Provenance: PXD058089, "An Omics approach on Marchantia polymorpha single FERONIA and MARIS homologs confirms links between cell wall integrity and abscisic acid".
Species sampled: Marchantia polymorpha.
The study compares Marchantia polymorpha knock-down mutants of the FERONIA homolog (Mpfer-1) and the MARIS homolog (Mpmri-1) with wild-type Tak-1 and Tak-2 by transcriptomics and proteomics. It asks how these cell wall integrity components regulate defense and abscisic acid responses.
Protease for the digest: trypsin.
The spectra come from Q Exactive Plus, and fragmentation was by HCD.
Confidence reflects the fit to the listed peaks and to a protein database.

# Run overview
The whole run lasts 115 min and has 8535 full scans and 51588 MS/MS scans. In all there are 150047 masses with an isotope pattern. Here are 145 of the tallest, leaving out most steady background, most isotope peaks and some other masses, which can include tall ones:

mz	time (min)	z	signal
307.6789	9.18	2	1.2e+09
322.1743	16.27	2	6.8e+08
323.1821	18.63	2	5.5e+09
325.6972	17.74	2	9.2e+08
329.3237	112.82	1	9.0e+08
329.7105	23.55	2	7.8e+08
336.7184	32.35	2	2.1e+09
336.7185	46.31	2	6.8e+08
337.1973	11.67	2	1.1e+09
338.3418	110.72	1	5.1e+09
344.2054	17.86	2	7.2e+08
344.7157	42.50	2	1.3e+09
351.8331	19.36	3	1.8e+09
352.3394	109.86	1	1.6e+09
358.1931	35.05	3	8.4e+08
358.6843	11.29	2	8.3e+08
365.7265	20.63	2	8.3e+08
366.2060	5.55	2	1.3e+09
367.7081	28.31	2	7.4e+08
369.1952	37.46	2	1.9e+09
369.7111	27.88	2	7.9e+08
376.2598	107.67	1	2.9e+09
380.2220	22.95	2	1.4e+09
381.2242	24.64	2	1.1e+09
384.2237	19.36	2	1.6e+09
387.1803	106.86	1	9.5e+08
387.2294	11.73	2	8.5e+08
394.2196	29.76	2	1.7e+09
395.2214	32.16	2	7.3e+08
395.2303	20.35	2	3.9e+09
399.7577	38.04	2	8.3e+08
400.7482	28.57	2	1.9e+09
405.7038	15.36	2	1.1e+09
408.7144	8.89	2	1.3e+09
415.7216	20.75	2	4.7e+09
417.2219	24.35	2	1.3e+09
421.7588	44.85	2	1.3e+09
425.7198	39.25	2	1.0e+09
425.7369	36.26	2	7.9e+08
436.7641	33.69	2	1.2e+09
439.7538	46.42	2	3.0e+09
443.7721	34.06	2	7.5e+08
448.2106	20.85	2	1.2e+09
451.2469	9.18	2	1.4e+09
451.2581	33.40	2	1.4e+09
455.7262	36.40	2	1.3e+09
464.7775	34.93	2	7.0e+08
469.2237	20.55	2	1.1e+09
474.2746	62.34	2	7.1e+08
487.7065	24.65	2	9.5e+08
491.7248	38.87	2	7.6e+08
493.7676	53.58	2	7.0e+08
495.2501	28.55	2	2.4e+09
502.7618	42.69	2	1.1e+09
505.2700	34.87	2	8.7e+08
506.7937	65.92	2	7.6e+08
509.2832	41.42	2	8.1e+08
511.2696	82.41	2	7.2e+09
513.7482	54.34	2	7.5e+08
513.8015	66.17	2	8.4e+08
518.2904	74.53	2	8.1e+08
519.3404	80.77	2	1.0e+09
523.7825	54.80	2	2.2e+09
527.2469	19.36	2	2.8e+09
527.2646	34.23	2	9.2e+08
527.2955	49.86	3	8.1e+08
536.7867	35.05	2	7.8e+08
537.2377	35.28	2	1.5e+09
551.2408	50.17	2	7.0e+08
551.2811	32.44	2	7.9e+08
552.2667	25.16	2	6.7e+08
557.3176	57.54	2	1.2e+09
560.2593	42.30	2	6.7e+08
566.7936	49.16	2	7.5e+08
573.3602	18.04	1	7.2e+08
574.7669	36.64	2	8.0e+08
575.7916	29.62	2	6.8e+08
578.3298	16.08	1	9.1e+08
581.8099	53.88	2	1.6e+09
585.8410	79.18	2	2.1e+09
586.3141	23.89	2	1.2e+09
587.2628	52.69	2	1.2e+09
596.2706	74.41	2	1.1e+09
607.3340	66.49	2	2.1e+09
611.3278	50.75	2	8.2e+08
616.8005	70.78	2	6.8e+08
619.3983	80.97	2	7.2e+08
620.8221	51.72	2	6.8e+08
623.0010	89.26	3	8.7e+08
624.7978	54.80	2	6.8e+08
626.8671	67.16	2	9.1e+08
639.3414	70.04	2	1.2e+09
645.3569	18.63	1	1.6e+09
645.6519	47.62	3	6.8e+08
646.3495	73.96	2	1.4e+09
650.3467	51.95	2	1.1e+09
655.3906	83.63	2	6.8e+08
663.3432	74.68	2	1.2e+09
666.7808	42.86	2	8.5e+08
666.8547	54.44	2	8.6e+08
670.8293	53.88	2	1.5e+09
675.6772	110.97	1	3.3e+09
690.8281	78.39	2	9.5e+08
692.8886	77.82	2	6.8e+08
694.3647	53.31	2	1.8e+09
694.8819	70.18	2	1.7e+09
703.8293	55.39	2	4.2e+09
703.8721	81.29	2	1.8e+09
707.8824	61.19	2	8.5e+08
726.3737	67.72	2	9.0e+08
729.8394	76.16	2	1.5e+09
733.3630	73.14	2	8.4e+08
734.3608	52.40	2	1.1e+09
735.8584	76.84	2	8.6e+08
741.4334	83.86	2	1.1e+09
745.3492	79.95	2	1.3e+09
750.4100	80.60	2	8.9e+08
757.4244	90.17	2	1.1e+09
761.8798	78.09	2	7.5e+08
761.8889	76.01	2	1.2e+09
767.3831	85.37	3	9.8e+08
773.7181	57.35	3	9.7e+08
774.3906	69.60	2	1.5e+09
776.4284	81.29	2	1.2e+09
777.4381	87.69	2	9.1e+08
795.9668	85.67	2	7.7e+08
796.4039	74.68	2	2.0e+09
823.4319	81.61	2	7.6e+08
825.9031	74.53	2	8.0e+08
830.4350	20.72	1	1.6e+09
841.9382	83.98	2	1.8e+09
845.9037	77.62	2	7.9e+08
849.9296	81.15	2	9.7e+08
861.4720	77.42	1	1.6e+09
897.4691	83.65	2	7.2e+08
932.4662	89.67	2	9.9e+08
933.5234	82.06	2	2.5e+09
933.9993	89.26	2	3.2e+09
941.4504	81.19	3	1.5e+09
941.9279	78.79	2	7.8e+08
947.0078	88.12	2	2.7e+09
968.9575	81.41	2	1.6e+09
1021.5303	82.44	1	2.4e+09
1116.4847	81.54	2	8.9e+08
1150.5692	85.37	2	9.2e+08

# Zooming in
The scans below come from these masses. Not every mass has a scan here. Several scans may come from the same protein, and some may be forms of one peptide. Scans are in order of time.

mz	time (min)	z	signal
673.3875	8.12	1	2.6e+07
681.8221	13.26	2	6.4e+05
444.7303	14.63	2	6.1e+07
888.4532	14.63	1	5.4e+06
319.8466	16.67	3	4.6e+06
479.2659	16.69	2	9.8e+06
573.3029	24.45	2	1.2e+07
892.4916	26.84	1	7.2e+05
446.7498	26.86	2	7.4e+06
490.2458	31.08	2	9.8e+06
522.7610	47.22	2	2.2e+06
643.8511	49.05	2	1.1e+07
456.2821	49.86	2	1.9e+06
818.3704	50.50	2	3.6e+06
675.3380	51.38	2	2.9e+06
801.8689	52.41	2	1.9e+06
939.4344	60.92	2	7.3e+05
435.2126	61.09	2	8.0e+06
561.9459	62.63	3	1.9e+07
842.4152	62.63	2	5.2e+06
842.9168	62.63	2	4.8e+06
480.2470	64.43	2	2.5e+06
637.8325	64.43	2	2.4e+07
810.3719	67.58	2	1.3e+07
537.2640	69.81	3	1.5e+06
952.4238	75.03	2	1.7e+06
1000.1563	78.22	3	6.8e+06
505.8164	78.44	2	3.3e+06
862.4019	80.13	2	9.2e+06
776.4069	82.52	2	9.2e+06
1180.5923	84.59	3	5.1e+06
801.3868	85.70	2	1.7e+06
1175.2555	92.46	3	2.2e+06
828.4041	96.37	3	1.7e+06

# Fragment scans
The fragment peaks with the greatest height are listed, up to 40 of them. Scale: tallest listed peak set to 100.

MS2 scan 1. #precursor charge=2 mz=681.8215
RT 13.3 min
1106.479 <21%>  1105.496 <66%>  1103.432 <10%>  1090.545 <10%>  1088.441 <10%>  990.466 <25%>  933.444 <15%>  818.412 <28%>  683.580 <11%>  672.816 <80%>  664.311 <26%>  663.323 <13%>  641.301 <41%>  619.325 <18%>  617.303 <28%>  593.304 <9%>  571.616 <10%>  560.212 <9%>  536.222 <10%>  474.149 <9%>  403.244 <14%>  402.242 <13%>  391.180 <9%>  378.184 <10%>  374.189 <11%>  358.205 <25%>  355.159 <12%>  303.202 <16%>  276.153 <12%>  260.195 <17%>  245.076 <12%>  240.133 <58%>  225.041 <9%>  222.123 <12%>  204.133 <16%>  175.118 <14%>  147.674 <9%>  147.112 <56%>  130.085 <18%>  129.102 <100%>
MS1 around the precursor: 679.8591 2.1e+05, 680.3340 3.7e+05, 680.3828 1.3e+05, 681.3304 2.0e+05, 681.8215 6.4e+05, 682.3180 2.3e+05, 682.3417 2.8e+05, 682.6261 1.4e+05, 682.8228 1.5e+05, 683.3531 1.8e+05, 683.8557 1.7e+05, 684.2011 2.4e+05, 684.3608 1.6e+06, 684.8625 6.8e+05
Annotation:
mz,ion
147.112,y1+
260.195,y2+
619.325,y5+
818.412,y7+
933.444,y8+
990.466,y9+
1105.496,y10+
617.303,y11++
1103.432,b10+
129.102,y1-H2O+
130.085,y1-NH3+
240.133,b2-H2O+
355.159,b3-H2O+
672.816,parent-H2O++
Candidates, best first:
#1 EKDGDAQTEEIK, probability 99%
Source protein: mannosyl-glycoprotein endo-beta-N-acetylglucosaminidase (AXG93_2175s1340, A0A176W7F2)

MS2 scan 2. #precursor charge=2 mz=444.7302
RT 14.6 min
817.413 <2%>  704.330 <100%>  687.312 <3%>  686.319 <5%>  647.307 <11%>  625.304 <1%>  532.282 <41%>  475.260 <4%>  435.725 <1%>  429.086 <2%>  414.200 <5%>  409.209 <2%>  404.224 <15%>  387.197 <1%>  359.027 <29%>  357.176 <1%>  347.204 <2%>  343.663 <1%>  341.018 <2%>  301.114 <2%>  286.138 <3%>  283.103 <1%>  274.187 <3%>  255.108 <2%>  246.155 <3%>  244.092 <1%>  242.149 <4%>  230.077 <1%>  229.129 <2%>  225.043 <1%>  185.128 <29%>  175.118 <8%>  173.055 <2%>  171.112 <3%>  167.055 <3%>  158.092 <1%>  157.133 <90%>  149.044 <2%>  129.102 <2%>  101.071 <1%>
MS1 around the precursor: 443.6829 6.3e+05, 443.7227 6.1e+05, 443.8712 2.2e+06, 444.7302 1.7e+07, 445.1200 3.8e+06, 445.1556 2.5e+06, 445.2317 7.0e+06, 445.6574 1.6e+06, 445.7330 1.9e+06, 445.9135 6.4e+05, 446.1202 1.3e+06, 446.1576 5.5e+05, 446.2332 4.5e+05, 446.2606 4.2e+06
Annotation:
mz,ion
175.118,y1+
246.155,y2+
347.204,y3+
404.224,y4+
475.260,y5+
532.282,y6+
647.307,y7+
704.330,y8+
817.413,y9+
409.209,y9++
185.128,b2+
242.149,b3+
357.176,b4+
414.200,b5+
158.092,y1-NH3+
229.129,y2-NH3+
387.197,y4-NH3+
686.319,y8-H2O+
343.663,y8-H2O++
157.133,a2+
435.725,parent-H2O++
171.112,int LG
173.055,int GD
230.077,int GDG
244.092,int DGA
286.138,int LGD
301.114,int GDGA
Candidates, best first:
#1 ALGDGAGTAR, probability 99%
Source protein: Uncharacterized protein (AXG93_2982s1090, A0A176VXQ0)

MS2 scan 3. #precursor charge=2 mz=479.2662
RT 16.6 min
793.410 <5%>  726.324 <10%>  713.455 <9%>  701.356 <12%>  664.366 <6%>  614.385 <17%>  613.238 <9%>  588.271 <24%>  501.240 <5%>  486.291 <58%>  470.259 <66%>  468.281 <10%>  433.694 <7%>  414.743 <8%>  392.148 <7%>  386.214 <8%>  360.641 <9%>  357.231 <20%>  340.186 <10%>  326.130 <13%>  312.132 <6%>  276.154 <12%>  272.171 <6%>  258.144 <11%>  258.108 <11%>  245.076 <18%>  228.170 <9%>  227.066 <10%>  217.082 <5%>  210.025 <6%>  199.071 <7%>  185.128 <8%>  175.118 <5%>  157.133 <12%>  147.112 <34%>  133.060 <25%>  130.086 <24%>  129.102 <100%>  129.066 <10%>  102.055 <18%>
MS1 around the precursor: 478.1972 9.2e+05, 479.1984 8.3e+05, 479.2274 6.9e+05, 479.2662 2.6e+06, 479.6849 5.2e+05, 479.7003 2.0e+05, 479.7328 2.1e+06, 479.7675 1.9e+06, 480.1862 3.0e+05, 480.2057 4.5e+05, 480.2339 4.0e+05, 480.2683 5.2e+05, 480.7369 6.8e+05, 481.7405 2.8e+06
Annotation:
mz,ion
147.112,y1+
276.154,y2+
486.291,y4+
614.385,y5+
713.455,y6+
357.231,y6++
414.743,y7++
245.076,b2+
129.102,y1-H2O+
130.086,y1-NH3+
258.144,y2-H2O+
468.281,y4-H2O+
227.066,b2-H2O+
326.130,b3-H2O+
664.366,b6-H2O+
793.410,b7-H2O+
102.055,a1+
217.082,a2+
470.259,parent-H2O++
228.170,int VK
340.186,int PLE
Candidates, best first:
#1 EDVKPLEK, probability 99%
Source protein: IST1-like protein (AXG93_2528s1700, A0A176WPP9)
Probably mixed in: AGELSDNPR, 2+, precursor 479.73. Ions: b2+ 129.066, y1+ 175.118, b3+ 258.108, y2+ 272.171, y3+ 386.214, y4+ 501.240, y5+ 588.271, y6+ 701.356

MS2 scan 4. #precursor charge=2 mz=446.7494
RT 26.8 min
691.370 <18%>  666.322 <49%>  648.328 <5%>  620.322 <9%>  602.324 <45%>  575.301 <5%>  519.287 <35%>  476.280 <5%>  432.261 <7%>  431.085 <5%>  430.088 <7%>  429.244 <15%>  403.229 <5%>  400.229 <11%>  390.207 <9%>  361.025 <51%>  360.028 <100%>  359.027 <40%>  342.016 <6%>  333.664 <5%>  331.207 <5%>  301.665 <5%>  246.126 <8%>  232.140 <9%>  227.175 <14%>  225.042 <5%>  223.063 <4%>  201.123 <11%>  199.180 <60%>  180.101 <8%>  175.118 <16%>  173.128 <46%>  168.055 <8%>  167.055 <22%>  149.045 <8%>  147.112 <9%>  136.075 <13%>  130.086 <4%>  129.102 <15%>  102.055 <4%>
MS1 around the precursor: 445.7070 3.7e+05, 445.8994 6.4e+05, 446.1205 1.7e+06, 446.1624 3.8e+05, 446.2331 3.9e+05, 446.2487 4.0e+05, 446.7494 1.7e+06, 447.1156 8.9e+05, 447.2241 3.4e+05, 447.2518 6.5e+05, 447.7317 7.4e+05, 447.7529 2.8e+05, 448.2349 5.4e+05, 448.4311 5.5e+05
Annotation:
mz,ion
175.118,y1+
232.140,y2+
331.207,y3+
519.287,y5+
666.322,y6+
333.664,y6++
390.207,y7++
227.175,b2+
602.324,y6-CH4SO+
301.665,y6-CH4SO++
199.180,a2+
Candidates, best first:
#1 LIM[Oxidation]STVGR, probability 99%
Source protein: Uncharacterized protein (AXG93_2982s1090, A0A176VXQ0)

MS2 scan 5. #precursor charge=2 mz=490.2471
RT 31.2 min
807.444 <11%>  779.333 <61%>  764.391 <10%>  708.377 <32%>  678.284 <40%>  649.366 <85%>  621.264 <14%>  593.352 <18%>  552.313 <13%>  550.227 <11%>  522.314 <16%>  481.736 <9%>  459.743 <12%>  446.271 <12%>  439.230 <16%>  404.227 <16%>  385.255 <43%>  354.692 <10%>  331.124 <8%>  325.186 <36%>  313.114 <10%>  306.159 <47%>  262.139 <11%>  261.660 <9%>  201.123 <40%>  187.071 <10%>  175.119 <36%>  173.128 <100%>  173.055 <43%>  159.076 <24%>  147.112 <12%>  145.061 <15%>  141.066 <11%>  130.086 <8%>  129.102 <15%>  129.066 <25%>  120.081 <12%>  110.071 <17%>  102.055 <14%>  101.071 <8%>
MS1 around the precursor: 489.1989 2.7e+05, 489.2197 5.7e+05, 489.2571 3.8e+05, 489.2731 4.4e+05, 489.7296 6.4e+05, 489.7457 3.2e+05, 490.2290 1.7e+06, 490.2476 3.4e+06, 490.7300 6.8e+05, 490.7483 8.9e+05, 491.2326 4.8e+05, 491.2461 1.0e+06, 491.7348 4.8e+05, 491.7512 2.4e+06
Annotation:
mz,ion
175.119,y1+
439.230,y3+
552.313,y4+
649.366,y5+
325.186,y5++
764.391,y6+
129.066,b2+
331.124,b4+
313.114,b4-H2O+
101.071,a2+
481.736,parent-NH3++
Candidates, best first:
#1 AGSDPLYTR, probability 99%
Source protein: IST1-like protein (AXG93_2528s1700, A0A176WPP9)
Probably mixed in: SLTGAEDMR, 2+, precursor 490.23. Ions: b2+ 201.123, y2+ 306.159, y4+ 550.227, y5+ 621.264, y6+ 678.284, y7+ 779.333

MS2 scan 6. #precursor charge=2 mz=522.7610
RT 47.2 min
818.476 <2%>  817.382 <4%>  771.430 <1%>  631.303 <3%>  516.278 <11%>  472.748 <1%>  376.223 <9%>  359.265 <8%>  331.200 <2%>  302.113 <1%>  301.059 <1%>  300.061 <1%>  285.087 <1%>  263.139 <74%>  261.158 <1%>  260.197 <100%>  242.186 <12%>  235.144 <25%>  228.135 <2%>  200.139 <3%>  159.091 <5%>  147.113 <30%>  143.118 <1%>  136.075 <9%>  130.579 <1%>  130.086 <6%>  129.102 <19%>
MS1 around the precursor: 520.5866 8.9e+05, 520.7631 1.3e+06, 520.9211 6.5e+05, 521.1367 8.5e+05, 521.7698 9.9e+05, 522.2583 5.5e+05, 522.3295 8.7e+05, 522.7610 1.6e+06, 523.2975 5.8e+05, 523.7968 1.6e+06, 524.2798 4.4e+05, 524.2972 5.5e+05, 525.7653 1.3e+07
Annotation:
mz,ion
147.113,y1+
261.158,y2+
516.278,y5+
631.303,y6+
817.382,y7+
228.135,b3+
129.102,y1-H2O+
130.086,y1-NH3+
200.139,a3+
159.091,imm. W
Candidates, best first:
#1 GGIWDPSANK, probability 99%
Source protein: SMP-30/Gluconolactonase/LRE-like region domain-containing protein (AXG93_4751s1120, A0A176VF38)

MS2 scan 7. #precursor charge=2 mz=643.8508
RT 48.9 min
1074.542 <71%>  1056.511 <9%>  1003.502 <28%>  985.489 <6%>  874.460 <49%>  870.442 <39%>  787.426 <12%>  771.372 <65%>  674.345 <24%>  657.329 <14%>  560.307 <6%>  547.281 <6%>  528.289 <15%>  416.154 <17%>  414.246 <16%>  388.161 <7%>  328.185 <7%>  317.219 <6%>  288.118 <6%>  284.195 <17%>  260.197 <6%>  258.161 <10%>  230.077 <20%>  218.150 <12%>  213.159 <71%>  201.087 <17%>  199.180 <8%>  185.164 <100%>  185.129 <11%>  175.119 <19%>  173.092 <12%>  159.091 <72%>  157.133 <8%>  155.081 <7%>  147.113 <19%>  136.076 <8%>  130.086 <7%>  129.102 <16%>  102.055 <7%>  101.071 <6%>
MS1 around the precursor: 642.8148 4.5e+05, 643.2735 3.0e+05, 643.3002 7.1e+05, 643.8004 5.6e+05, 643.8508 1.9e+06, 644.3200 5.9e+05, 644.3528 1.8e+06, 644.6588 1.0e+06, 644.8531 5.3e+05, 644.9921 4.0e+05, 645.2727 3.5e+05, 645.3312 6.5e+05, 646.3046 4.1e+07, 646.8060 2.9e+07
Annotation:
mz,ion
147.113,y1+
218.150,y2+
317.219,y3+
560.307,y5+
674.345,y6+
787.426,y7+
874.460,y8+
1003.502,y9+
1074.542,y10+
213.159,b2+
284.195,b3+
129.102,y1-H2O+
130.086,y1-NH3+
985.489,y9-H2O+
185.164,a2+
157.133,int LA-CO
173.092,int AE-CO
185.129,int LA
201.087,int AE
288.118,int AES
101.071,imm. Q
102.055,imm. E
Candidates, best first:
#1 VLAESINQDVAK, probability 99%
Source protein: Uncharacterized protein (AXG93_2982s1090, A0A176VXQ0)

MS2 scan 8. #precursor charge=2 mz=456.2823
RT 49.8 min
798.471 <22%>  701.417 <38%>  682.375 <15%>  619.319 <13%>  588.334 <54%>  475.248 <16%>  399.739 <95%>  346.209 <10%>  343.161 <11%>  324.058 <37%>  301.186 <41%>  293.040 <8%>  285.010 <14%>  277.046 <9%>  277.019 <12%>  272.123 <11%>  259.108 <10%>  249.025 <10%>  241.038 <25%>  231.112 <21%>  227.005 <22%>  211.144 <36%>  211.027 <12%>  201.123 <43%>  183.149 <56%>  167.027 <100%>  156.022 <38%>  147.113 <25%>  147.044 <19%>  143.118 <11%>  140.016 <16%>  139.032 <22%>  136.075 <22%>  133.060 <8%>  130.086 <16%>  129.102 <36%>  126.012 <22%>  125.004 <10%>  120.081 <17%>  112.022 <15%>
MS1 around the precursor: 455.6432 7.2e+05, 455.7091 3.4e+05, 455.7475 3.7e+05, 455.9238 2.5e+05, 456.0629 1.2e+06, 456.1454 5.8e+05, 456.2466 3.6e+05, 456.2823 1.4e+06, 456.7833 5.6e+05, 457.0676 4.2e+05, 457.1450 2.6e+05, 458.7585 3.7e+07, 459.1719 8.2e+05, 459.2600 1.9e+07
Annotation:
mz,ion
147.113,y1+
346.209,y3+
475.248,y4+
588.334,y5+
701.417,y6+
798.471,y7+
399.739,y7++
211.144,b2+
129.102,y1-H2O+
130.086,y1-NH3+
183.149,a2+
Candidates, best first:
#1 LPIIEAQK, probability 99%
Source protein: IST1-like protein (AXG93_2528s1700, A0A176WPP9)

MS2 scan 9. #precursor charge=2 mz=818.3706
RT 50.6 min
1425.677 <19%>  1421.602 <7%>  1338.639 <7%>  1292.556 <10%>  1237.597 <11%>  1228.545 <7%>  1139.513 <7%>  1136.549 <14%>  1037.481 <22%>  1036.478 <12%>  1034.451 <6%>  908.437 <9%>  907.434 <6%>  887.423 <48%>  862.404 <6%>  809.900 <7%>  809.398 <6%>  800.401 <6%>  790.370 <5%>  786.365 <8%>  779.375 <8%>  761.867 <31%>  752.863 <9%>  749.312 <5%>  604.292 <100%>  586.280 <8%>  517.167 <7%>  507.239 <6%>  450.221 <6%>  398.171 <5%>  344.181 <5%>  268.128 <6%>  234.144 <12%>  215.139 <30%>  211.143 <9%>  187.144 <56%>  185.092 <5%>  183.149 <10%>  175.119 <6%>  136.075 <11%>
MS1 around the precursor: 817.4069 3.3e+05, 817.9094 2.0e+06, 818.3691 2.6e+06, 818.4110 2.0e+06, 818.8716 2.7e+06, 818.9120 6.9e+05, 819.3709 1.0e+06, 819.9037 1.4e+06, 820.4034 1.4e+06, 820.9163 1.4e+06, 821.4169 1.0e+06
Annotation:
mz,ion
234.144,y2+
450.221,y4+
507.239,y5+
604.292,y6+
790.370,y7+
887.423,y8+
1034.451,y9+
1292.556,y12+
1421.602,y13+
215.139,b2+
344.181,b3+
749.312,b7+
586.280,y6-H2O+
187.144,a2+
786.365,parent-CH4SO++
Candidates, best first:
#1 TLEGSNM[Oxidation]PWPGSESK, probability 99%
Source protein: Uncharacterized protein (AXG93_2982s1090, A0A176VXQ0)

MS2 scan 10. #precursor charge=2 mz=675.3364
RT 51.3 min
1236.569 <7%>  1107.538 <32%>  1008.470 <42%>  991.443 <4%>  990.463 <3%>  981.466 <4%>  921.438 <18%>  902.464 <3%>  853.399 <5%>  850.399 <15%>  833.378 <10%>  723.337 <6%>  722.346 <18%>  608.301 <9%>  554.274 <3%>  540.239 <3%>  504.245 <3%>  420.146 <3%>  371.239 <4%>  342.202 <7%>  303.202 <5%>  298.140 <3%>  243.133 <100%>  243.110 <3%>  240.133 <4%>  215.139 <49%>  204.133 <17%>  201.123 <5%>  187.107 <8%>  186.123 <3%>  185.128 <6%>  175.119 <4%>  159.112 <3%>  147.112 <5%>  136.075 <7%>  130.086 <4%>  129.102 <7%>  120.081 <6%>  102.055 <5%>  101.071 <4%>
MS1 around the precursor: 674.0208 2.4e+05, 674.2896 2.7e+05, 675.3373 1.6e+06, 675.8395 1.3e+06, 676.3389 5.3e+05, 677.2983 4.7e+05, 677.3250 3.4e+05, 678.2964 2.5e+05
Annotation: no ion series assigned
Candidates, best first: unknown

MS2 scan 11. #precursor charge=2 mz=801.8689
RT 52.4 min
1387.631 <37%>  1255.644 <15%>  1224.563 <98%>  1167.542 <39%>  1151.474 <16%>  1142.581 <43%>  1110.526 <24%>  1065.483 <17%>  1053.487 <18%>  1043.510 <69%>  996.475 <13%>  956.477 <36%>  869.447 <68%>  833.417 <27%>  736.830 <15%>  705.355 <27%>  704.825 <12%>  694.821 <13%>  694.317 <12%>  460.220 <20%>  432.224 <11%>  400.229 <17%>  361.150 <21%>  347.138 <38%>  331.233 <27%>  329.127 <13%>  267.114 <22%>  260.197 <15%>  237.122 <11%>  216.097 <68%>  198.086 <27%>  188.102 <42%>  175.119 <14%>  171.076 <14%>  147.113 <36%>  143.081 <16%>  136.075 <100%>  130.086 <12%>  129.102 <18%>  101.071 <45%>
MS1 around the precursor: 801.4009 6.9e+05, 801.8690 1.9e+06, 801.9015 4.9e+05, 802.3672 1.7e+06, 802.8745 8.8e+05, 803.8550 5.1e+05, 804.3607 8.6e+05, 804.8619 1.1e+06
Annotation:
mz,ion
147.113,y1+
260.197,y2+
331.233,y3+
705.355,y6+
833.417,y7+
996.475,y8+
1110.526,y10+
1167.542,y11+
1224.563,y12+
1387.631,y13+
694.317,y13++
216.097,b2+
129.102,y1-H2O+
130.086,y1-NH3+
198.086,b2-H2O+
361.150,b3-H2O+
188.102,a2+
101.071,imm. Q
136.075,imm. Y
694.821,y13++ iso1
Candidates, best first:
#1 NTYGGGGYQC[Carbamidomethyl]DVALK, probability 90%
Source protein: mannosyl-glycoprotein endo-beta-N-acetylglucosaminidase (AXG93_2175s1340, A0A176W7F2)
Probably mixed in: MSQIVSSPPNTGEVR, 2+, precursor 801.40. Ions: y1+ 175.119, b3+ 347.138, b4+ 460.220, y8+ 869.447, y9+ 956.477, y10+ 1043.510, y11+ 1142.581

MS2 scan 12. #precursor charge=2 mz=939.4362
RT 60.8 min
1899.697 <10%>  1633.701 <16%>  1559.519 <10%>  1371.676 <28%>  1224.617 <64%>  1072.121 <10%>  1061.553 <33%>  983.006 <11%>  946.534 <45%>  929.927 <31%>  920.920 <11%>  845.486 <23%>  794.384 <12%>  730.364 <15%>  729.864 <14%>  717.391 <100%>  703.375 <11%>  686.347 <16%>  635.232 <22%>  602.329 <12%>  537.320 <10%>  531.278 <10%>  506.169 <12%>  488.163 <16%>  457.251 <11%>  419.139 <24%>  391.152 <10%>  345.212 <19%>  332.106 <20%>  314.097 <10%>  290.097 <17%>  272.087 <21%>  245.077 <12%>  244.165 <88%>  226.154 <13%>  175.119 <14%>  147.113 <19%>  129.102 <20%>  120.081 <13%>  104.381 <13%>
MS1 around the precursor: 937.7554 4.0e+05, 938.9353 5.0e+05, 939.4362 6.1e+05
Annotation:
mz,ion
147.113,y1+
244.165,y2+
345.212,y3+
717.391,y7+
845.486,y8+
946.534,y9+
1061.553,y10+
531.278,y10++
1224.617,y11+
1371.676,y12+
686.347,y12++
729.864,y13++
794.384,y14++
290.097,b3+
419.139,b4+
506.169,b5+
1633.701,b15+
129.102,y1-H2O+
226.154,y2-H2O+
602.329,y6-H2O+
272.087,b3-H2O+
488.163,b5-H2O+
635.232,b6-H2O+
929.927,parent-H2O++
245.077,int DE
314.097,int SDE-H2O
332.106,int SDE
120.081,imm. F
730.364,y13++ iso1
Candidates, best first:
#1 SSDESFYDTKPGFATPK picked at isotope +1, probability 99%
Source protein: IST1-like protein (AXG93_2528s1700, A0A176WPP9)

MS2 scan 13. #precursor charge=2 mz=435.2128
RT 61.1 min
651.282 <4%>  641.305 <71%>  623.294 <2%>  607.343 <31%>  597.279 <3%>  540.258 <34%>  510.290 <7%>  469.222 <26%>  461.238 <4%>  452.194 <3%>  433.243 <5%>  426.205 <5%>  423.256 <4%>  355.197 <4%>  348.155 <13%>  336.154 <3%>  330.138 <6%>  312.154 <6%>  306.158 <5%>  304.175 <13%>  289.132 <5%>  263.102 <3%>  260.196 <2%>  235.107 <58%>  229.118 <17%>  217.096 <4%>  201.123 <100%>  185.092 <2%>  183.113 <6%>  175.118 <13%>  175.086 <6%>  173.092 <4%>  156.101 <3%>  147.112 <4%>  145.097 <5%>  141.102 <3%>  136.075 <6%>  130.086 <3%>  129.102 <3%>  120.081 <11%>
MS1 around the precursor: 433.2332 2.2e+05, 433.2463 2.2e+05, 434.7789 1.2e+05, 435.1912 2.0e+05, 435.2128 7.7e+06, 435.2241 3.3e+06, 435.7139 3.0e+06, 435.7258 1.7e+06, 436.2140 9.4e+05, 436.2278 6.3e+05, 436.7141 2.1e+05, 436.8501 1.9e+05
Annotation:
mz,ion
175.118,y1+
306.158,y2+
469.222,y3+
540.258,y4+
641.305,y5+
229.118,b2+
289.132,y2-NH3+
452.194,y3-NH3+
623.294,y5-H2O+
312.154,b3-H2O+
201.123,a2+
426.205,parent-H2O++
145.097,int TA-CO
173.092,int TA
235.107,int AY
336.154,int TAY
136.075,imm. Y
Candidates, best first:
#1 DLTAYMR, probability 99%
Source protein: Uncharacterized protein (AXG93_2982s1090, A0A176VXQ0)

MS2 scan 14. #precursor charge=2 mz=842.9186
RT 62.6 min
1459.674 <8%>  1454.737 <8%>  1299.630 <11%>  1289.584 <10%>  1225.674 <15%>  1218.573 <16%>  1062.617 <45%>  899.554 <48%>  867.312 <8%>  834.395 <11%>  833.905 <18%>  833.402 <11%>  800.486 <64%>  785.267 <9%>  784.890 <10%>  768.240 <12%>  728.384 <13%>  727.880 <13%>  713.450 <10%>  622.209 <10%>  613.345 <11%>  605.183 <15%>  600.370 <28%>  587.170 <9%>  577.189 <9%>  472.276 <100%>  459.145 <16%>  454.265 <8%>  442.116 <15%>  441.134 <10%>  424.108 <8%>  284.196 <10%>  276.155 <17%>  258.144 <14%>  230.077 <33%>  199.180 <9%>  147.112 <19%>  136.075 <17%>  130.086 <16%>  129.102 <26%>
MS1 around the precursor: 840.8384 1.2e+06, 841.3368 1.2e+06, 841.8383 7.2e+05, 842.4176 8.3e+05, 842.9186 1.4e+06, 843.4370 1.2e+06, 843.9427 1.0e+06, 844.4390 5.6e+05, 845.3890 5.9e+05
Annotation:
mz,ion
147.112,y1+
276.155,y2+
472.276,y4+
600.370,y5+
713.450,y6+
800.486,y7+
899.554,y8+
1062.617,y9+
1225.674,y10+
613.345,y10++
1454.737,y13+
727.880,y13++
230.077,b2+
459.145,b5+
622.209,b6+
785.267,b7+
129.102,y1-H2O+
130.086,y1-NH3+
258.144,y2-H2O+
454.265,y4-H2O+
441.134,b5-H2O+
442.116,b5-NH3+
605.183,b6-NH3+
768.240,b7-NH3+
867.312,b8-NH3+
833.402,parent-H2O++
833.905,parent-NH3++
136.075,imm. Y
728.384,y13++ iso1
Candidates, best first:
#1 DNGGDYYVSLKPVEK picked at isotope +1, probability 99%
Source protein: Uncharacterized protein (AXG93_2982s1090, A0A176VXQ0)

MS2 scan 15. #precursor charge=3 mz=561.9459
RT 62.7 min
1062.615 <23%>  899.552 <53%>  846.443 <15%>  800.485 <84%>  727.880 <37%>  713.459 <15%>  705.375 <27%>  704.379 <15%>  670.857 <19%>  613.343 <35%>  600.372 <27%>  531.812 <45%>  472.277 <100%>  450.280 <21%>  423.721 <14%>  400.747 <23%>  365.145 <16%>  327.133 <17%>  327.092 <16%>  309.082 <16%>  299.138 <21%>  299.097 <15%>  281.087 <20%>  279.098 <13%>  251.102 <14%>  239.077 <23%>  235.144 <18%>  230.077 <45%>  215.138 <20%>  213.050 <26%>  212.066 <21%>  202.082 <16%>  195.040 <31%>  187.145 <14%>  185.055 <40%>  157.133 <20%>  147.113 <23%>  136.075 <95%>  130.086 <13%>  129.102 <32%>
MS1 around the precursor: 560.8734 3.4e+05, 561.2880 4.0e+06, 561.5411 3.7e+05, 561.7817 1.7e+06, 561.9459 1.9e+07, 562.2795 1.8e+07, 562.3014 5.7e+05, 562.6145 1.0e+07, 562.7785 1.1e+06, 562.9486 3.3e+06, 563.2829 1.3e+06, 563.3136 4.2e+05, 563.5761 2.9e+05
Annotation:
mz,ion
147.113,y1+
472.277,y4+
600.372,y5+
713.459,y6+
800.485,y7+
400.747,y7++
899.552,y8+
450.280,y8++
1062.615,y9+
531.812,y9++
613.343,y10++
670.857,y11++
727.880,y13++
230.077,b2+
129.102,y1-H2O+
130.086,y1-NH3+
212.066,b2-H2O+
213.050,b2-NH3+
327.092,b4-NH3+
202.082,a2+
251.102,int DY-CO
279.098,int DY
299.138,int YY-CO
327.133,int YY
136.075,imm. Y
Candidates, best first:
#1 DNGGDYYVSLKPVEK, probability 99%
Source protein: Uncharacterized protein (AXG93_2982s1090, A0A176VXQ0)

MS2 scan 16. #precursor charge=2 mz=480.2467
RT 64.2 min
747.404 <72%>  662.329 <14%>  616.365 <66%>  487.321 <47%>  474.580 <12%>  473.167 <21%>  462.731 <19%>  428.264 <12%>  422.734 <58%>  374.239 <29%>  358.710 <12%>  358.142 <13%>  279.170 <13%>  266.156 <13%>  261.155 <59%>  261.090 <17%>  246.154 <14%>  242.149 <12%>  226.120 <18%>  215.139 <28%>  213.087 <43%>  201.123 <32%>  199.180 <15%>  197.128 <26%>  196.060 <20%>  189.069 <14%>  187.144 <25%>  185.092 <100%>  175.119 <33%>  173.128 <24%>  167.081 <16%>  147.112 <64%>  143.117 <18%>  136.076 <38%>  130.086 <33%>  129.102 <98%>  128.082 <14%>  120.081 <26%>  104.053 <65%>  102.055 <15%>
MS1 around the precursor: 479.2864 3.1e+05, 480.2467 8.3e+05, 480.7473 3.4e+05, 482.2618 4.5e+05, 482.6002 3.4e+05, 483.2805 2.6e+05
Annotation:
mz,ion
147.112,y1+
261.155,y2+
374.239,y3+
487.321,y4+
616.365,y5+
747.404,y6+
422.734,y7++
213.087,b2+
473.167,b4+
129.102,y1-H2O+
130.086,y1-NH3+
185.092,a2+
261.090,int ME
358.142,int PME
102.055,imm. E
104.053,imm. M
Candidates, best first:
#1 DPMELLNK, probability 99%
Source protein: Uncharacterized protein (AXG93_2982s1090, A0A176VXQ0)

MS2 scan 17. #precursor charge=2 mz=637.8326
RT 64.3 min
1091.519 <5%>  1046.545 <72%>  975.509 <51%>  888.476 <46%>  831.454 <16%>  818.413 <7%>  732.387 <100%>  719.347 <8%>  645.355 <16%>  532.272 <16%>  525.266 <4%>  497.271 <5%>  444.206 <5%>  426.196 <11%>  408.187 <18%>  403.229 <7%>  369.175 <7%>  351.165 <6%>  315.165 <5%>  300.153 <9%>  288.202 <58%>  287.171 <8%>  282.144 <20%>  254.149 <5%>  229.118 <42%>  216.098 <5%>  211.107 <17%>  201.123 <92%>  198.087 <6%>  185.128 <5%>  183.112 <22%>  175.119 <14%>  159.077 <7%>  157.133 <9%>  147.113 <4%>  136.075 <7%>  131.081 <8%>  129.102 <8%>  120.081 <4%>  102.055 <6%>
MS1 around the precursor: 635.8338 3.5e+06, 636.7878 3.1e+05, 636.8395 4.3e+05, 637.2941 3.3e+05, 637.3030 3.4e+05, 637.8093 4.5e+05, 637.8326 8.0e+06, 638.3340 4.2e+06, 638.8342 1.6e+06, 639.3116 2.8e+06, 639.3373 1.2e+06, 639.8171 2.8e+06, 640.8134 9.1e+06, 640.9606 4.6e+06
Annotation:
mz,ion
175.119,y1+
288.202,y2+
403.229,y3+
532.272,y4+
645.355,y5+
732.387,y6+
831.454,y7+
888.476,y8+
975.509,y9+
1046.545,y10+
229.118,b2+
300.153,b3+
444.206,b5+
211.107,b2-H2O+
282.144,b3-H2O+
369.175,b4-H2O+
426.196,b5-H2O+
525.266,b6-H2O+
102.055,a1+
201.123,a2+
131.081,int AS-CO
159.077,int AS
198.087,int ASG-H2O
216.098,int ASG
315.165,int VASG
Candidates, best first:
#1 EVASGVSIEDIR, probability 99%
Source protein: Uncharacterized protein (AXG93_2982s1090, A0A176VXQ0)

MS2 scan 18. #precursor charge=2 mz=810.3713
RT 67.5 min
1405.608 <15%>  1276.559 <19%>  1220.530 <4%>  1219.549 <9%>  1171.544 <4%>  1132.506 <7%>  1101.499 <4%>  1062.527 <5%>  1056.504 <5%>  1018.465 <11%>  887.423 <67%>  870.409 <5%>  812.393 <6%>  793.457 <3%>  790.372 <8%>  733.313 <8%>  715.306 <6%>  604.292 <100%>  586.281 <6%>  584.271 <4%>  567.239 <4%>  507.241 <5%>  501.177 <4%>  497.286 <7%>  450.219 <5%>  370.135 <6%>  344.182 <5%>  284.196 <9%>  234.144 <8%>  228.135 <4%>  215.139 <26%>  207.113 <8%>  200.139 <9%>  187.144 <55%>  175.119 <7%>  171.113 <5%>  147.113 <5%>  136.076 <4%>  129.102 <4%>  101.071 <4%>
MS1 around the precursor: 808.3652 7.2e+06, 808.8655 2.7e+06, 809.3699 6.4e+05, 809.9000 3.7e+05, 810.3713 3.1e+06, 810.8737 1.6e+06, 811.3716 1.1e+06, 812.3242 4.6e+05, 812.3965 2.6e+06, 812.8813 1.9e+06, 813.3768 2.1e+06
Relative to scan 9, this peptide measures about 16.00 Da lighter. Shared peaks include that scan's b2+, b3+, y2+, y4+, y5+, y6+, y7+ and y8+. Moved by the same mass: that scan's b7+ to 733.313, y9+ to 1018.465, y12+ to 1276.559, y13+ to 1405.608.
Annotation:
mz,ion
147.113,y1+
234.144,y2+
450.219,y4+
507.241,y5+
604.292,y6+
790.372,y7+
887.423,y8+
1018.465,y9+
1132.506,y10+
1219.549,y11+
1276.559,y12+
1405.608,y13+
215.139,b2+
344.182,b3+
733.313,b7+
129.102,y1-H2O+
586.281,y6-H2O+
584.271,b6-H2O+
715.306,b7-H2O+
187.144,a2+
Candidates, best first:
#1 TLEGSNMPWPGSESK, probability 99%
Source protein: Uncharacterized protein (AXG93_2982s1090, A0A176VXQ0)

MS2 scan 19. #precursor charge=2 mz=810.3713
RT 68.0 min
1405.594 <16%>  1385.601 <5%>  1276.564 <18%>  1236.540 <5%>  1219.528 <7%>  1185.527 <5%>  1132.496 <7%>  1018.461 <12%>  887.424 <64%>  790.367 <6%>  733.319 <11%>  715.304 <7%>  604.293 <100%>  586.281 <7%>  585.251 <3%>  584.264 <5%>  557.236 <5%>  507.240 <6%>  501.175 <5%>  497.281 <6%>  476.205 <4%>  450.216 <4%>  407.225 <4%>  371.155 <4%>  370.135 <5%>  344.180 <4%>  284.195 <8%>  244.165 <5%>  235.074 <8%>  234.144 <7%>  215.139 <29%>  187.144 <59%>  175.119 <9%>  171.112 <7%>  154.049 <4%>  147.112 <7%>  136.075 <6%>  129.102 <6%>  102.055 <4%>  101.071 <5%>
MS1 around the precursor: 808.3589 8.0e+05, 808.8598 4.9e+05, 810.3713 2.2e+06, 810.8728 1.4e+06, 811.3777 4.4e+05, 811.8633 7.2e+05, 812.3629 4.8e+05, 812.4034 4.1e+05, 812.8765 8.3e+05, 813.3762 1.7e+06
Same precursor as scan 18. Shared peaks include scan 18's y6+, y7+, y8+, y9+, y10+, y11+, y12+ and y13+.
Annotation:
mz,ion
147.112,y1+
234.144,y2+
450.216,y4+
507.240,y5+
604.293,y6+
790.367,y7+
887.424,y8+
1018.461,y9+
1132.496,y10+
1219.528,y11+
1276.564,y12+
1405.594,y13+
215.139,b2+
344.180,b3+
733.319,b7+
129.102,y1-H2O+
586.281,y6-H2O+
584.264,b6-H2O+
585.251,b6-NH3+
715.304,b7-H2O+
187.144,a2+
371.155,int PGSE
102.055,imm. E
Candidates, best first:
#1 TLEGSNMPWPGSESK, probability 99%
Source protein: Uncharacterized protein (AXG93_2982s1090, A0A176VXQ0)

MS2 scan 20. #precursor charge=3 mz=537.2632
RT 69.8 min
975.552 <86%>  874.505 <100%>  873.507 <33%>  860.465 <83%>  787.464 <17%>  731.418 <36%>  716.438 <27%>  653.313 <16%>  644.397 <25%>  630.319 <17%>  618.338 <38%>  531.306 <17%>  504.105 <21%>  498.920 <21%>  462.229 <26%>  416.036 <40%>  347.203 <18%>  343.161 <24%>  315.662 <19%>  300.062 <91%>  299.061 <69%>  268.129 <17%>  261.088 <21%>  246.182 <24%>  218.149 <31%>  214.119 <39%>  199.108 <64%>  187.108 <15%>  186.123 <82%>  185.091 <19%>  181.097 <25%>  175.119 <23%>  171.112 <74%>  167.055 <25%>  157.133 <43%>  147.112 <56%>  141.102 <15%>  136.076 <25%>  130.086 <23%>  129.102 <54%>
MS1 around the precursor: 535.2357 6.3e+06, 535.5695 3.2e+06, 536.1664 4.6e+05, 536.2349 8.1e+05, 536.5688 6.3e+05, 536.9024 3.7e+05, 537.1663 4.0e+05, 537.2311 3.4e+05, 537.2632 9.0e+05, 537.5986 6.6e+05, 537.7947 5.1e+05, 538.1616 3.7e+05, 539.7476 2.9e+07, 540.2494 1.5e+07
Annotation:
mz,ion
147.112,y1+
246.182,y2+
653.313,y5+
498.920,y12+++
129.102,y1-H2O+
130.086,y1-NH3+
185.091,a2+
136.076,imm. Y
Candidates, best first:
#1 DPM[Oxidation]ELLNKYDEVK, probability 90%
Source protein: Uncharacterized protein (AXG93_2982s1090, A0A176VXQ0)

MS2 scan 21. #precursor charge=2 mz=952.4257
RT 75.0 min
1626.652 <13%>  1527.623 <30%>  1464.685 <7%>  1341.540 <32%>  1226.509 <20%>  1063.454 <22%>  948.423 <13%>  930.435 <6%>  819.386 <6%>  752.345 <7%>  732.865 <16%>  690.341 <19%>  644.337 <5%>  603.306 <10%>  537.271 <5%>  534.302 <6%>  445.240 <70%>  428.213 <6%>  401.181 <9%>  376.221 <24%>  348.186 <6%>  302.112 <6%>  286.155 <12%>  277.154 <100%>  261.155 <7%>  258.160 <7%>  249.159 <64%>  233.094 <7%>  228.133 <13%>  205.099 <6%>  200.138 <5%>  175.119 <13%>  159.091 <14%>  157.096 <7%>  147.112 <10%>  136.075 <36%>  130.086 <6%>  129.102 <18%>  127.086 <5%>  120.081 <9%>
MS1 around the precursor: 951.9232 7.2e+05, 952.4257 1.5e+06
Annotation:
mz,ion
147.112,y1+
261.155,y2+
348.186,y3+
445.240,y4+
603.306,y6+
690.341,y7+
819.386,y8+
948.423,y9+
1063.454,y10+
1226.509,y11+
1341.540,y12+
1527.623,y13+
277.154,b2+
376.221,b3+
129.102,y1-H2O+
130.086,y1-NH3+
428.213,y4-NH3+
249.159,a2+
258.160,int VW-CO
286.155,int VW
302.112,int WD
401.181,int VWD
136.075,imm. Y
159.091,imm. W
Candidates, best first:
#1 IYVWDYDEESGTPSNK picked at isotope +1, probability 99%
Source protein: SMP-30/Gluconolactonase/LRE-like region domain-containing protein (AXG93_4751s1120, A0A176VF38)

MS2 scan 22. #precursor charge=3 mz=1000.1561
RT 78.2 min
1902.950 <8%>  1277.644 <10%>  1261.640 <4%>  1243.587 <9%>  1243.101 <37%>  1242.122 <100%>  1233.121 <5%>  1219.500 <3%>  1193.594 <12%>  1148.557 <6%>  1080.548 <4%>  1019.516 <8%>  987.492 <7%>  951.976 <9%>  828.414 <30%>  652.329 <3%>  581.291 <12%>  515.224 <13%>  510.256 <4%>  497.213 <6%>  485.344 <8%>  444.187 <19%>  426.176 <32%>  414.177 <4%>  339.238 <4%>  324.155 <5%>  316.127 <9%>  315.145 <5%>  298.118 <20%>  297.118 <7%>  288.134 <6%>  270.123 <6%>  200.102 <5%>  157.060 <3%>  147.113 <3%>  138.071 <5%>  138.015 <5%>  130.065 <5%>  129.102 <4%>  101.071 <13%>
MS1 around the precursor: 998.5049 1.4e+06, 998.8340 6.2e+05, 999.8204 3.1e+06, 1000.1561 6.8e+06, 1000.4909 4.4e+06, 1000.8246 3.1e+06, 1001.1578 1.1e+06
Annotation:
mz,ion
147.113,y1+
485.344,y4+
1019.516,y9+
510.256,y9++
1148.557,y10+
1261.640,y11+
1902.950,y17+
951.976,y17++
987.492,y18++
1080.548,y20++
1193.594,y22++
1242.122,y23++
1277.644,y24++
316.127,b2+
444.187,b3+
515.224,b4+
129.102,y1-H2O+
1233.121,y23-H2O++
298.118,b2-H2O+
426.176,b3-H2O+
497.213,b4-H2O+
288.134,a2+
200.102,int QA
315.145,int WQ
324.155,int PPE
339.238,int PLK
581.291,int PPESVA
101.071,imm. Q
Candidates, best first:
#1 EWQAPPESVAPENSTLLEGSC[Carbamidomethyl]ETPLKK picked at isotope +1, probability 90%
Source protein: Uncharacterized protein (AXG93_2982s1090, A0A176VXQ0)

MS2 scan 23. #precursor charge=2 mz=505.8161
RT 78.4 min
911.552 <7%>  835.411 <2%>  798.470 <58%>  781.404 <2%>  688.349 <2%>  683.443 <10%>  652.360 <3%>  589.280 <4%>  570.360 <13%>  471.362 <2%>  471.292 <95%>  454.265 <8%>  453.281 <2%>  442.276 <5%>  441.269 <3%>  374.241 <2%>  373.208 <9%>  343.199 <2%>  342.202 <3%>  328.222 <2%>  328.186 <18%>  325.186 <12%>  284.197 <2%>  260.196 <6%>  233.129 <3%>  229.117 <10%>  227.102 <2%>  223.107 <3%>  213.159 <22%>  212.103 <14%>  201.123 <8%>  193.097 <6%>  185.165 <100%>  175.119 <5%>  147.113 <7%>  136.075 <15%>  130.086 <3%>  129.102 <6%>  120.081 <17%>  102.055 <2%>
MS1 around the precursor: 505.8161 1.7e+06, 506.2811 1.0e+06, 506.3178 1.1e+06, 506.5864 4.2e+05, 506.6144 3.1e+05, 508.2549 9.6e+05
Annotation:
mz,ion
147.113,y1+
260.196,y2+
374.241,y3+
471.292,y4+
570.360,y5+
683.443,y6+
798.470,y7+
911.552,y8+
213.159,b2+
328.186,b3+
441.269,b4+
129.102,y1-H2O+
130.086,y1-NH3+
453.281,y4-H2O+
454.265,y4-NH3+
185.165,a2+
201.123,int ID-CO
212.103,int PN
229.117,int ID
325.186,int PNL
342.202,int IDL
Candidates, best first:
#1 VIDLVPNLK, probability 99%
Source protein: mannosyl-glycoprotein endo-beta-N-acetylglucosaminidase (AXG93_2175s1340, A0A176W7F2)

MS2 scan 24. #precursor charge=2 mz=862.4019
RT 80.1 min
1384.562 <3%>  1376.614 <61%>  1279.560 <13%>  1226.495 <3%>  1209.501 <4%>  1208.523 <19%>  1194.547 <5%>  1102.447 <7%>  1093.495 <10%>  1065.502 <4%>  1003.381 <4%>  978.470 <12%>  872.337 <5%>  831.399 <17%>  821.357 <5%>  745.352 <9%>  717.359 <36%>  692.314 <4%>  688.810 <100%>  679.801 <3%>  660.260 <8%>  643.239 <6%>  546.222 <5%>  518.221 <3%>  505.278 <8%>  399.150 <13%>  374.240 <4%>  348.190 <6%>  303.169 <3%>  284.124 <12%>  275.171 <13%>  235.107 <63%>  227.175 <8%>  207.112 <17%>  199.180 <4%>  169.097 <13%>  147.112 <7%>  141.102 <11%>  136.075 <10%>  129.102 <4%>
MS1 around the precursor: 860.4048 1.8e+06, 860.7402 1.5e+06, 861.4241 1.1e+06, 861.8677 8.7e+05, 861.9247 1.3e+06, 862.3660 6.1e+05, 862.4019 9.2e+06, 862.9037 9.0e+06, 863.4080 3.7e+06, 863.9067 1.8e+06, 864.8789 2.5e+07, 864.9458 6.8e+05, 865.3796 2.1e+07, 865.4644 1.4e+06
Annotation:
mz,ion
147.112,y1+
275.171,y3+
374.240,y4+
505.278,y5+
717.359,y7+
831.399,y8+
978.470,y9+
1093.495,y10+
1208.523,y11+
1279.560,y12+
1376.614,y13+
688.810,y13++
745.352,y14++
235.107,b2+
348.190,b3+
129.102,y1-H2O+
679.801,y13-H2O++
207.112,a2+
141.102,int PA-CO
169.097,int PA
284.124,int PAD
399.150,int PADD
546.222,int PADDF
660.260,int PADDFN
136.075,imm. Y
Candidates, best first:
#1 YAIPADDFNPDMVGAK, probability 99%
Source protein: Uncharacterized protein (AXG93_2982s1090, A0A176VXQ0)

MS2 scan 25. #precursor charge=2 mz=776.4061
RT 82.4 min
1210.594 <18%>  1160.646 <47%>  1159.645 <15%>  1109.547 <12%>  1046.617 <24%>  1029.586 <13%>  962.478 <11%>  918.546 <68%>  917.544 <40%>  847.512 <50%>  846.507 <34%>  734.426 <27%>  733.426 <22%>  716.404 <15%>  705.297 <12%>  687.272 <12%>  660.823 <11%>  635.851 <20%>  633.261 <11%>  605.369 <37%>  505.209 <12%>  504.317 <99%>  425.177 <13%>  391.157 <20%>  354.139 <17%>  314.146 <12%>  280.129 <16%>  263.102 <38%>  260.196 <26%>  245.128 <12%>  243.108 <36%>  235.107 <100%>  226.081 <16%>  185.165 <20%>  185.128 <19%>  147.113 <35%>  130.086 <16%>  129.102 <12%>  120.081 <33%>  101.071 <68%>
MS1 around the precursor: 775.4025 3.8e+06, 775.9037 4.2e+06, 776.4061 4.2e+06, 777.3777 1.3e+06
Annotation:
mz,ion
147.113,y1+
260.196,y2+
504.317,y4+
605.369,y5+
733.426,y6+
846.507,y7+
917.544,y8+
1159.645,y10+
263.102,b2+
391.157,b3+
633.261,b5+
129.102,y1-H2O+
130.086,y1-NH3+
687.272,b6-NH3+
235.107,a2+
185.128,int AL
243.108,int QN
245.128,int PF
314.146,int NQA
101.071,imm. Q
120.081,imm. F
734.426,y6+ iso1
847.512,y7+ iso1
918.546,y8+ iso1
1160.646,y10+ iso1
Candidates, best first:
#1 DFQNQALQTPFLK picked at isotope +2, probability 99%
Source protein: Uncharacterized protein (AXG93_2982s1090, A0A176VXQ0)

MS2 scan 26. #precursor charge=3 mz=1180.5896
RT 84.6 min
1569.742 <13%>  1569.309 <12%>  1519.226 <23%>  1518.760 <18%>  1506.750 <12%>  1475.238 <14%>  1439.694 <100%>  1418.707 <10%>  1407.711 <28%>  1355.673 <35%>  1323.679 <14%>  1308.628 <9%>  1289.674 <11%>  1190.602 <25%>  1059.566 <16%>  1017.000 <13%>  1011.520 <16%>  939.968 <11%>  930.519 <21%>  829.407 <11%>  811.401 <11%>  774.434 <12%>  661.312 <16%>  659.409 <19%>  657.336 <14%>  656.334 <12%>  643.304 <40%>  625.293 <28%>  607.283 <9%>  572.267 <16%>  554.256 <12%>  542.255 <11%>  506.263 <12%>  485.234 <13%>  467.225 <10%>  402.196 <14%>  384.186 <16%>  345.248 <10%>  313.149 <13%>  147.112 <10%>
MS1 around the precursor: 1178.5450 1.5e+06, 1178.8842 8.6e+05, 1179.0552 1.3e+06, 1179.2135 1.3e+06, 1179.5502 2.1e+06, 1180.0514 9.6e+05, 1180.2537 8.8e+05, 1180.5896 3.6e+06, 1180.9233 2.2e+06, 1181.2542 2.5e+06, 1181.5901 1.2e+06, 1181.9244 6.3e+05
Annotation:
mz,ion
147.112,y1+
345.248,y3+
659.409,y7+
774.434,y8+
930.519,y10+
1059.566,y11+
1190.602,y12+
1289.674,y13+
1418.707,y14+
1017.000,y20++
1355.673,y26++
1439.694,y28++
1475.238,y29++
1518.760,y30++
402.196,b5+
661.312,b8+
829.407,b10+
1506.750,b16+
1323.679,y26-CH4SO++
1407.711,y28-CH4SO++
313.149,b4-H2O+
384.186,b5-H2O+
485.234,b6-H2O+
572.267,b7-H2O+
643.304,b8-H2O+
811.401,b10-H2O+
Candidates, best first:
#1 TGTAATSAPAPPREPTPLEM[Oxidation]GAEVMEGVDSGAVVVK picked at isotope +1, probability 85%
Source protein: Uncharacterized protein (AXG93_2982s1090, A0A176VXQ0)

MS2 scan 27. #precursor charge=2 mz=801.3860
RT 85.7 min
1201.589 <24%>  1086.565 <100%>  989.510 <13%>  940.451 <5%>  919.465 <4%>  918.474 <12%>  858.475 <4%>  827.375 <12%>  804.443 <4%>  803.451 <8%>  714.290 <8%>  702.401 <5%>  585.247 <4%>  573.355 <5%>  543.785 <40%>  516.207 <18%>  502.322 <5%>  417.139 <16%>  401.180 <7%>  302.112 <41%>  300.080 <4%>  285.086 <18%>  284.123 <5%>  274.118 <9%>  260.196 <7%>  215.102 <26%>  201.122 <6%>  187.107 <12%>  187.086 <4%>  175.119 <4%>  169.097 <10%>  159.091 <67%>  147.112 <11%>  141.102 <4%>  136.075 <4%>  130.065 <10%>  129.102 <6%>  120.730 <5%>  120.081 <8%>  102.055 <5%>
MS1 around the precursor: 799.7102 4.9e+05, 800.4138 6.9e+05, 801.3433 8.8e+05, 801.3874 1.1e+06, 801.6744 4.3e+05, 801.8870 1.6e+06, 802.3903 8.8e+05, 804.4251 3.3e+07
Annotation:
mz,ion
147.112,y1+
260.196,y2+
502.322,y4+
573.355,y5+
702.401,y6+
803.451,y7+
918.474,y8+
989.510,y9+
1086.565,y10+
543.785,y10++
1201.589,y11+
215.102,b2+
401.180,b3+
516.207,b4+
129.102,y1-H2O+
187.107,a2+
141.102,int PA-CO
169.097,int PA
274.118,int DW-CO
284.123,int DPA
302.112,int DW
417.139,int DWD
585.247,int PADTEA
102.055,imm. E
159.091,imm. W
Candidates, best first:
#1 VDWDPADTEAELLK, probability 99%
Source protein: IST1-like protein (AXG93_2528s1700, A0A176WPP9)

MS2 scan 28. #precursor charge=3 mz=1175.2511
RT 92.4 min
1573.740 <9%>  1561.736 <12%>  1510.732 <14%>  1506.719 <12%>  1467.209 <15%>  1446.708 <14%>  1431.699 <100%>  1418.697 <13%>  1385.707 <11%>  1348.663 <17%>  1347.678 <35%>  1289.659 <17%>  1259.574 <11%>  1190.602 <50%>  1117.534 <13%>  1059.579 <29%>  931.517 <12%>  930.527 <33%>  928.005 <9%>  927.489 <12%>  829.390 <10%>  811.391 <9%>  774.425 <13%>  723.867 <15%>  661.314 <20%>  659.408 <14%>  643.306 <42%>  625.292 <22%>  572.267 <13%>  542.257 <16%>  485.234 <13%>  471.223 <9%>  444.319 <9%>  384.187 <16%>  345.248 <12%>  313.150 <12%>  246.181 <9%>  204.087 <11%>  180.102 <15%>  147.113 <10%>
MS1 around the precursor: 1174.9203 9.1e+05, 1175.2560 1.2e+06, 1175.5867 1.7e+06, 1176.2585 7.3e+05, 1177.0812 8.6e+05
Annotation:
mz,ion
147.113,y1+
246.181,y2+
345.248,y3+
444.319,y4+
659.408,y7+
774.425,y8+
930.527,y10+
1059.579,y11+
1190.602,y12+
1289.659,y13+
1418.697,y14+
1347.678,y26++
1431.699,y28++
1510.732,y30++
661.314,b8+
829.390,b10+
1117.534,b23++
313.150,b4-H2O+
384.187,b5-H2O+
485.234,b6-H2O+
572.267,b7-H2O+
643.306,b8-H2O+
811.391,b10-H2O+
1467.209,b30-H2O++
471.223,int PLEM
Candidates, best first:
#1 TGTAATSAPAPPREPTPLEMGAEVMEGVDSGAVVVK picked at isotope +1, probability 90%
Source protein: Uncharacterized protein (AXG93_2982s1090, A0A176VXQ0)

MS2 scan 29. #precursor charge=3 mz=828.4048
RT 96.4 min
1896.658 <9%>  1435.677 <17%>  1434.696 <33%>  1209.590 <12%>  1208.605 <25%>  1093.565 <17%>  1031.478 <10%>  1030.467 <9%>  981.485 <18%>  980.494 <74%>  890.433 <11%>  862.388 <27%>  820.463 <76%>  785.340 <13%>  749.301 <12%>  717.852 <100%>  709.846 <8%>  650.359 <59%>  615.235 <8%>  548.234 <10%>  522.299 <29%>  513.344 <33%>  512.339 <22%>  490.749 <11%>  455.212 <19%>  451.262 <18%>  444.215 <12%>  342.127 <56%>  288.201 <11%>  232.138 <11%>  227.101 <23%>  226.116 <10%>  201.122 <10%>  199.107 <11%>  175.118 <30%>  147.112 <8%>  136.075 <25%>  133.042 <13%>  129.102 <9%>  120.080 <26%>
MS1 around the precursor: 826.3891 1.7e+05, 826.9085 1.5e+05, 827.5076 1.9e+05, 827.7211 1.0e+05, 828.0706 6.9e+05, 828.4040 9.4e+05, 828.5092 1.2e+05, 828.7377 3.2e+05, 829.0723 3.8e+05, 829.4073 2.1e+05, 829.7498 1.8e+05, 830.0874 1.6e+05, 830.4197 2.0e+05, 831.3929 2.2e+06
Annotation:
mz,ion
175.118,y1+
288.201,y2+
451.262,y3+
522.299,y4+
650.359,y5+
820.463,y7+
980.494,y8+
490.749,y8++
1093.565,y9+
1208.605,y10+
1434.696,y12+
717.852,y12++
548.234,b5+
749.301,b7+
862.388,b8+
1030.467,b10-H2O+
199.107,int PE-CO
201.122,int IS
227.101,int PE
342.127,int PED
455.212,int PEDL
120.080,imm. F
133.042,imm. C(cam)
136.075,imm. Y
1031.478,b10-H2O+ iso1
Candidates, best first:
#1 ADVDFSNISVPEDLC[Carbamidomethyl]GIQAYLR picked at isotope +1, probability 99%
Source protein: Uncharacterized protein (AXG93_2982s1090, A0A176VXQ0)

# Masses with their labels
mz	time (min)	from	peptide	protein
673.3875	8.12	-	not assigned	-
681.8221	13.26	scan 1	EKDGDAQTEEIK	mannosyl-glycoprotein endo-beta-N-acetylglucosaminidase (A0A176W7F2)
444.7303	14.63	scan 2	ALGDGAGTAR	Uncharacterized protein (A0A176VXQ0)
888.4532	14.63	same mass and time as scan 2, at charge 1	ALGDGAGTAR	Uncharacterized protein (A0A176VXQ0)
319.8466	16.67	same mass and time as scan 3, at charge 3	EDVKPLEK	IST1-like protein (A0A176WPP9)
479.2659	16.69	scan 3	EDVKPLEK	IST1-like protein (A0A176WPP9)
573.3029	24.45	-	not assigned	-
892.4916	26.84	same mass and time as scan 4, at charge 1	LIM[Oxidation]STVGR	Uncharacterized protein (A0A176VXQ0)
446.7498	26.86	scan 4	LIM[Oxidation]STVGR	Uncharacterized protein (A0A176VXQ0)
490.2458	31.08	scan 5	AGSDPLYTR	IST1-like protein (A0A176WPP9)
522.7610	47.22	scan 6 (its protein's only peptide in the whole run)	GGIWDPSANK	SMP-30/Gluconolactonase/LRE-like region domain-containing protein (A0A176VF38) (rests on one peptide)
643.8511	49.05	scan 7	VLAESINQDVAK	Uncharacterized protein (A0A176VXQ0)
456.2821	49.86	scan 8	LPIIEAQK	IST1-like protein (A0A176WPP9)
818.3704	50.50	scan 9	TLEGSNM[Oxidation]PWPGSESK	Uncharacterized protein (A0A176VXQ0)
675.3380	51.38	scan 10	not assigned	-
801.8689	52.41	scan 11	NTYGGGGYQC[Carbamidomethyl]DVALK	mannosyl-glycoprotein endo-beta-N-acetylglucosaminidase (A0A176W7F2)
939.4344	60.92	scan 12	SSDESFYDTKPGFATPK picked at isotope +1	IST1-like protein (A0A176WPP9)
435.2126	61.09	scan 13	DLTAYMR	Uncharacterized protein (A0A176VXQ0)
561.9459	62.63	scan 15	DNGGDYYVSLKPVEK	Uncharacterized protein (A0A176VXQ0)
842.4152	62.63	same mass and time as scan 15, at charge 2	DNGGDYYVSLKPVEK	Uncharacterized protein (A0A176VXQ0)
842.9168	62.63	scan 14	DNGGDYYVSLKPVEK picked at isotope +1	Uncharacterized protein (A0A176VXQ0)
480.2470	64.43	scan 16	DPMELLNK	Uncharacterized protein (A0A176VXQ0)
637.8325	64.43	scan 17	EVASGVSIEDIR	Uncharacterized protein (A0A176VXQ0)
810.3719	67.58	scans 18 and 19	TLEGSNMPWPGSESK	Uncharacterized protein (A0A176VXQ0)
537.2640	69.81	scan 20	DPM[Oxidation]ELLNKYDEVK	Uncharacterized protein (A0A176VXQ0)
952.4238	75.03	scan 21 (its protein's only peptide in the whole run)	IYVWDYDEESGTPSNK picked at isotope +1	SMP-30/Gluconolactonase/LRE-like region domain-containing protein (A0A176VF38) (rests on one peptide)
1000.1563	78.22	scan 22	EWQAPPESVAPENSTLLEGSC[Carbamidomethyl]ETPLKK picked at isotope +1	Uncharacterized protein (A0A176VXQ0)
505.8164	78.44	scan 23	VIDLVPNLK	mannosyl-glycoprotein endo-beta-N-acetylglucosaminidase (A0A176W7F2)
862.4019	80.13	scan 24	YAIPADDFNPDMVGAK	Uncharacterized protein (A0A176VXQ0)
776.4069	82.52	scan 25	DFQNQALQTPFLK picked at isotope +2	Uncharacterized protein (A0A176VXQ0)
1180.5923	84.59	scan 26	TGTAATSAPAPPREPTPLEM[Oxidation]GAEVMEGVDSGAVVVK picked at isotope +1	Uncharacterized protein (A0A176VXQ0)
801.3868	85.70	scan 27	VDWDPADTEAELLK	IST1-like protein (A0A176WPP9)
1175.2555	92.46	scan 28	TGTAATSAPAPPREPTPLEMGAEVMEGVDSGAVVVK picked at isotope +1	Uncharacterized protein (A0A176VXQ0)
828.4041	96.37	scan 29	ADVDFSNISVPEDLC[Carbamidomethyl]GIQAYLR picked at isotope +1	Uncharacterized protein (A0A176VXQ0)

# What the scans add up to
- Scans 1, 11 and 23: 3 peptides of mannosyl-glycoprotein endo-beta-N-acetylglucosaminidase (AXG93_2175s1340, A0A176W7F2). These scans cover residues 166-174, 261-275 and 558-569 of its 717 residues.
- Scans 2, 4, 7, 9, 13, 14, 15, 16, 17, 18, 19, 20, 22, 24, 25, 26, 28 and 29: 14 peptides of Uncharacterized protein (AXG93_2982s1090, A0A176VXQ0). These scans cover residues 172-184, 267-288, 316-327, 371-419, 465-491, 527-541, 546-555, 649-656, 757-763, 1143-1158, 1189-1200 and 1240-1254 of its 1461 residues.
- Scans 3, 5, 8, 12 and 27: 5 peptides of IST1-like protein (AXG93_2528s1700, A0A176WPP9). These scans cover residues 148-155, 240-253, 713-729, 801-808 and 833-841 of its 980 residues.
- Scans 6 and 21: 2 peptides of SMP-30/Gluconolactonase/LRE-like region domain-containing protein (AXG93_4751s1120, A0A176VF38). These scans cover residues 66-75 and 220-235 of its 351 residues.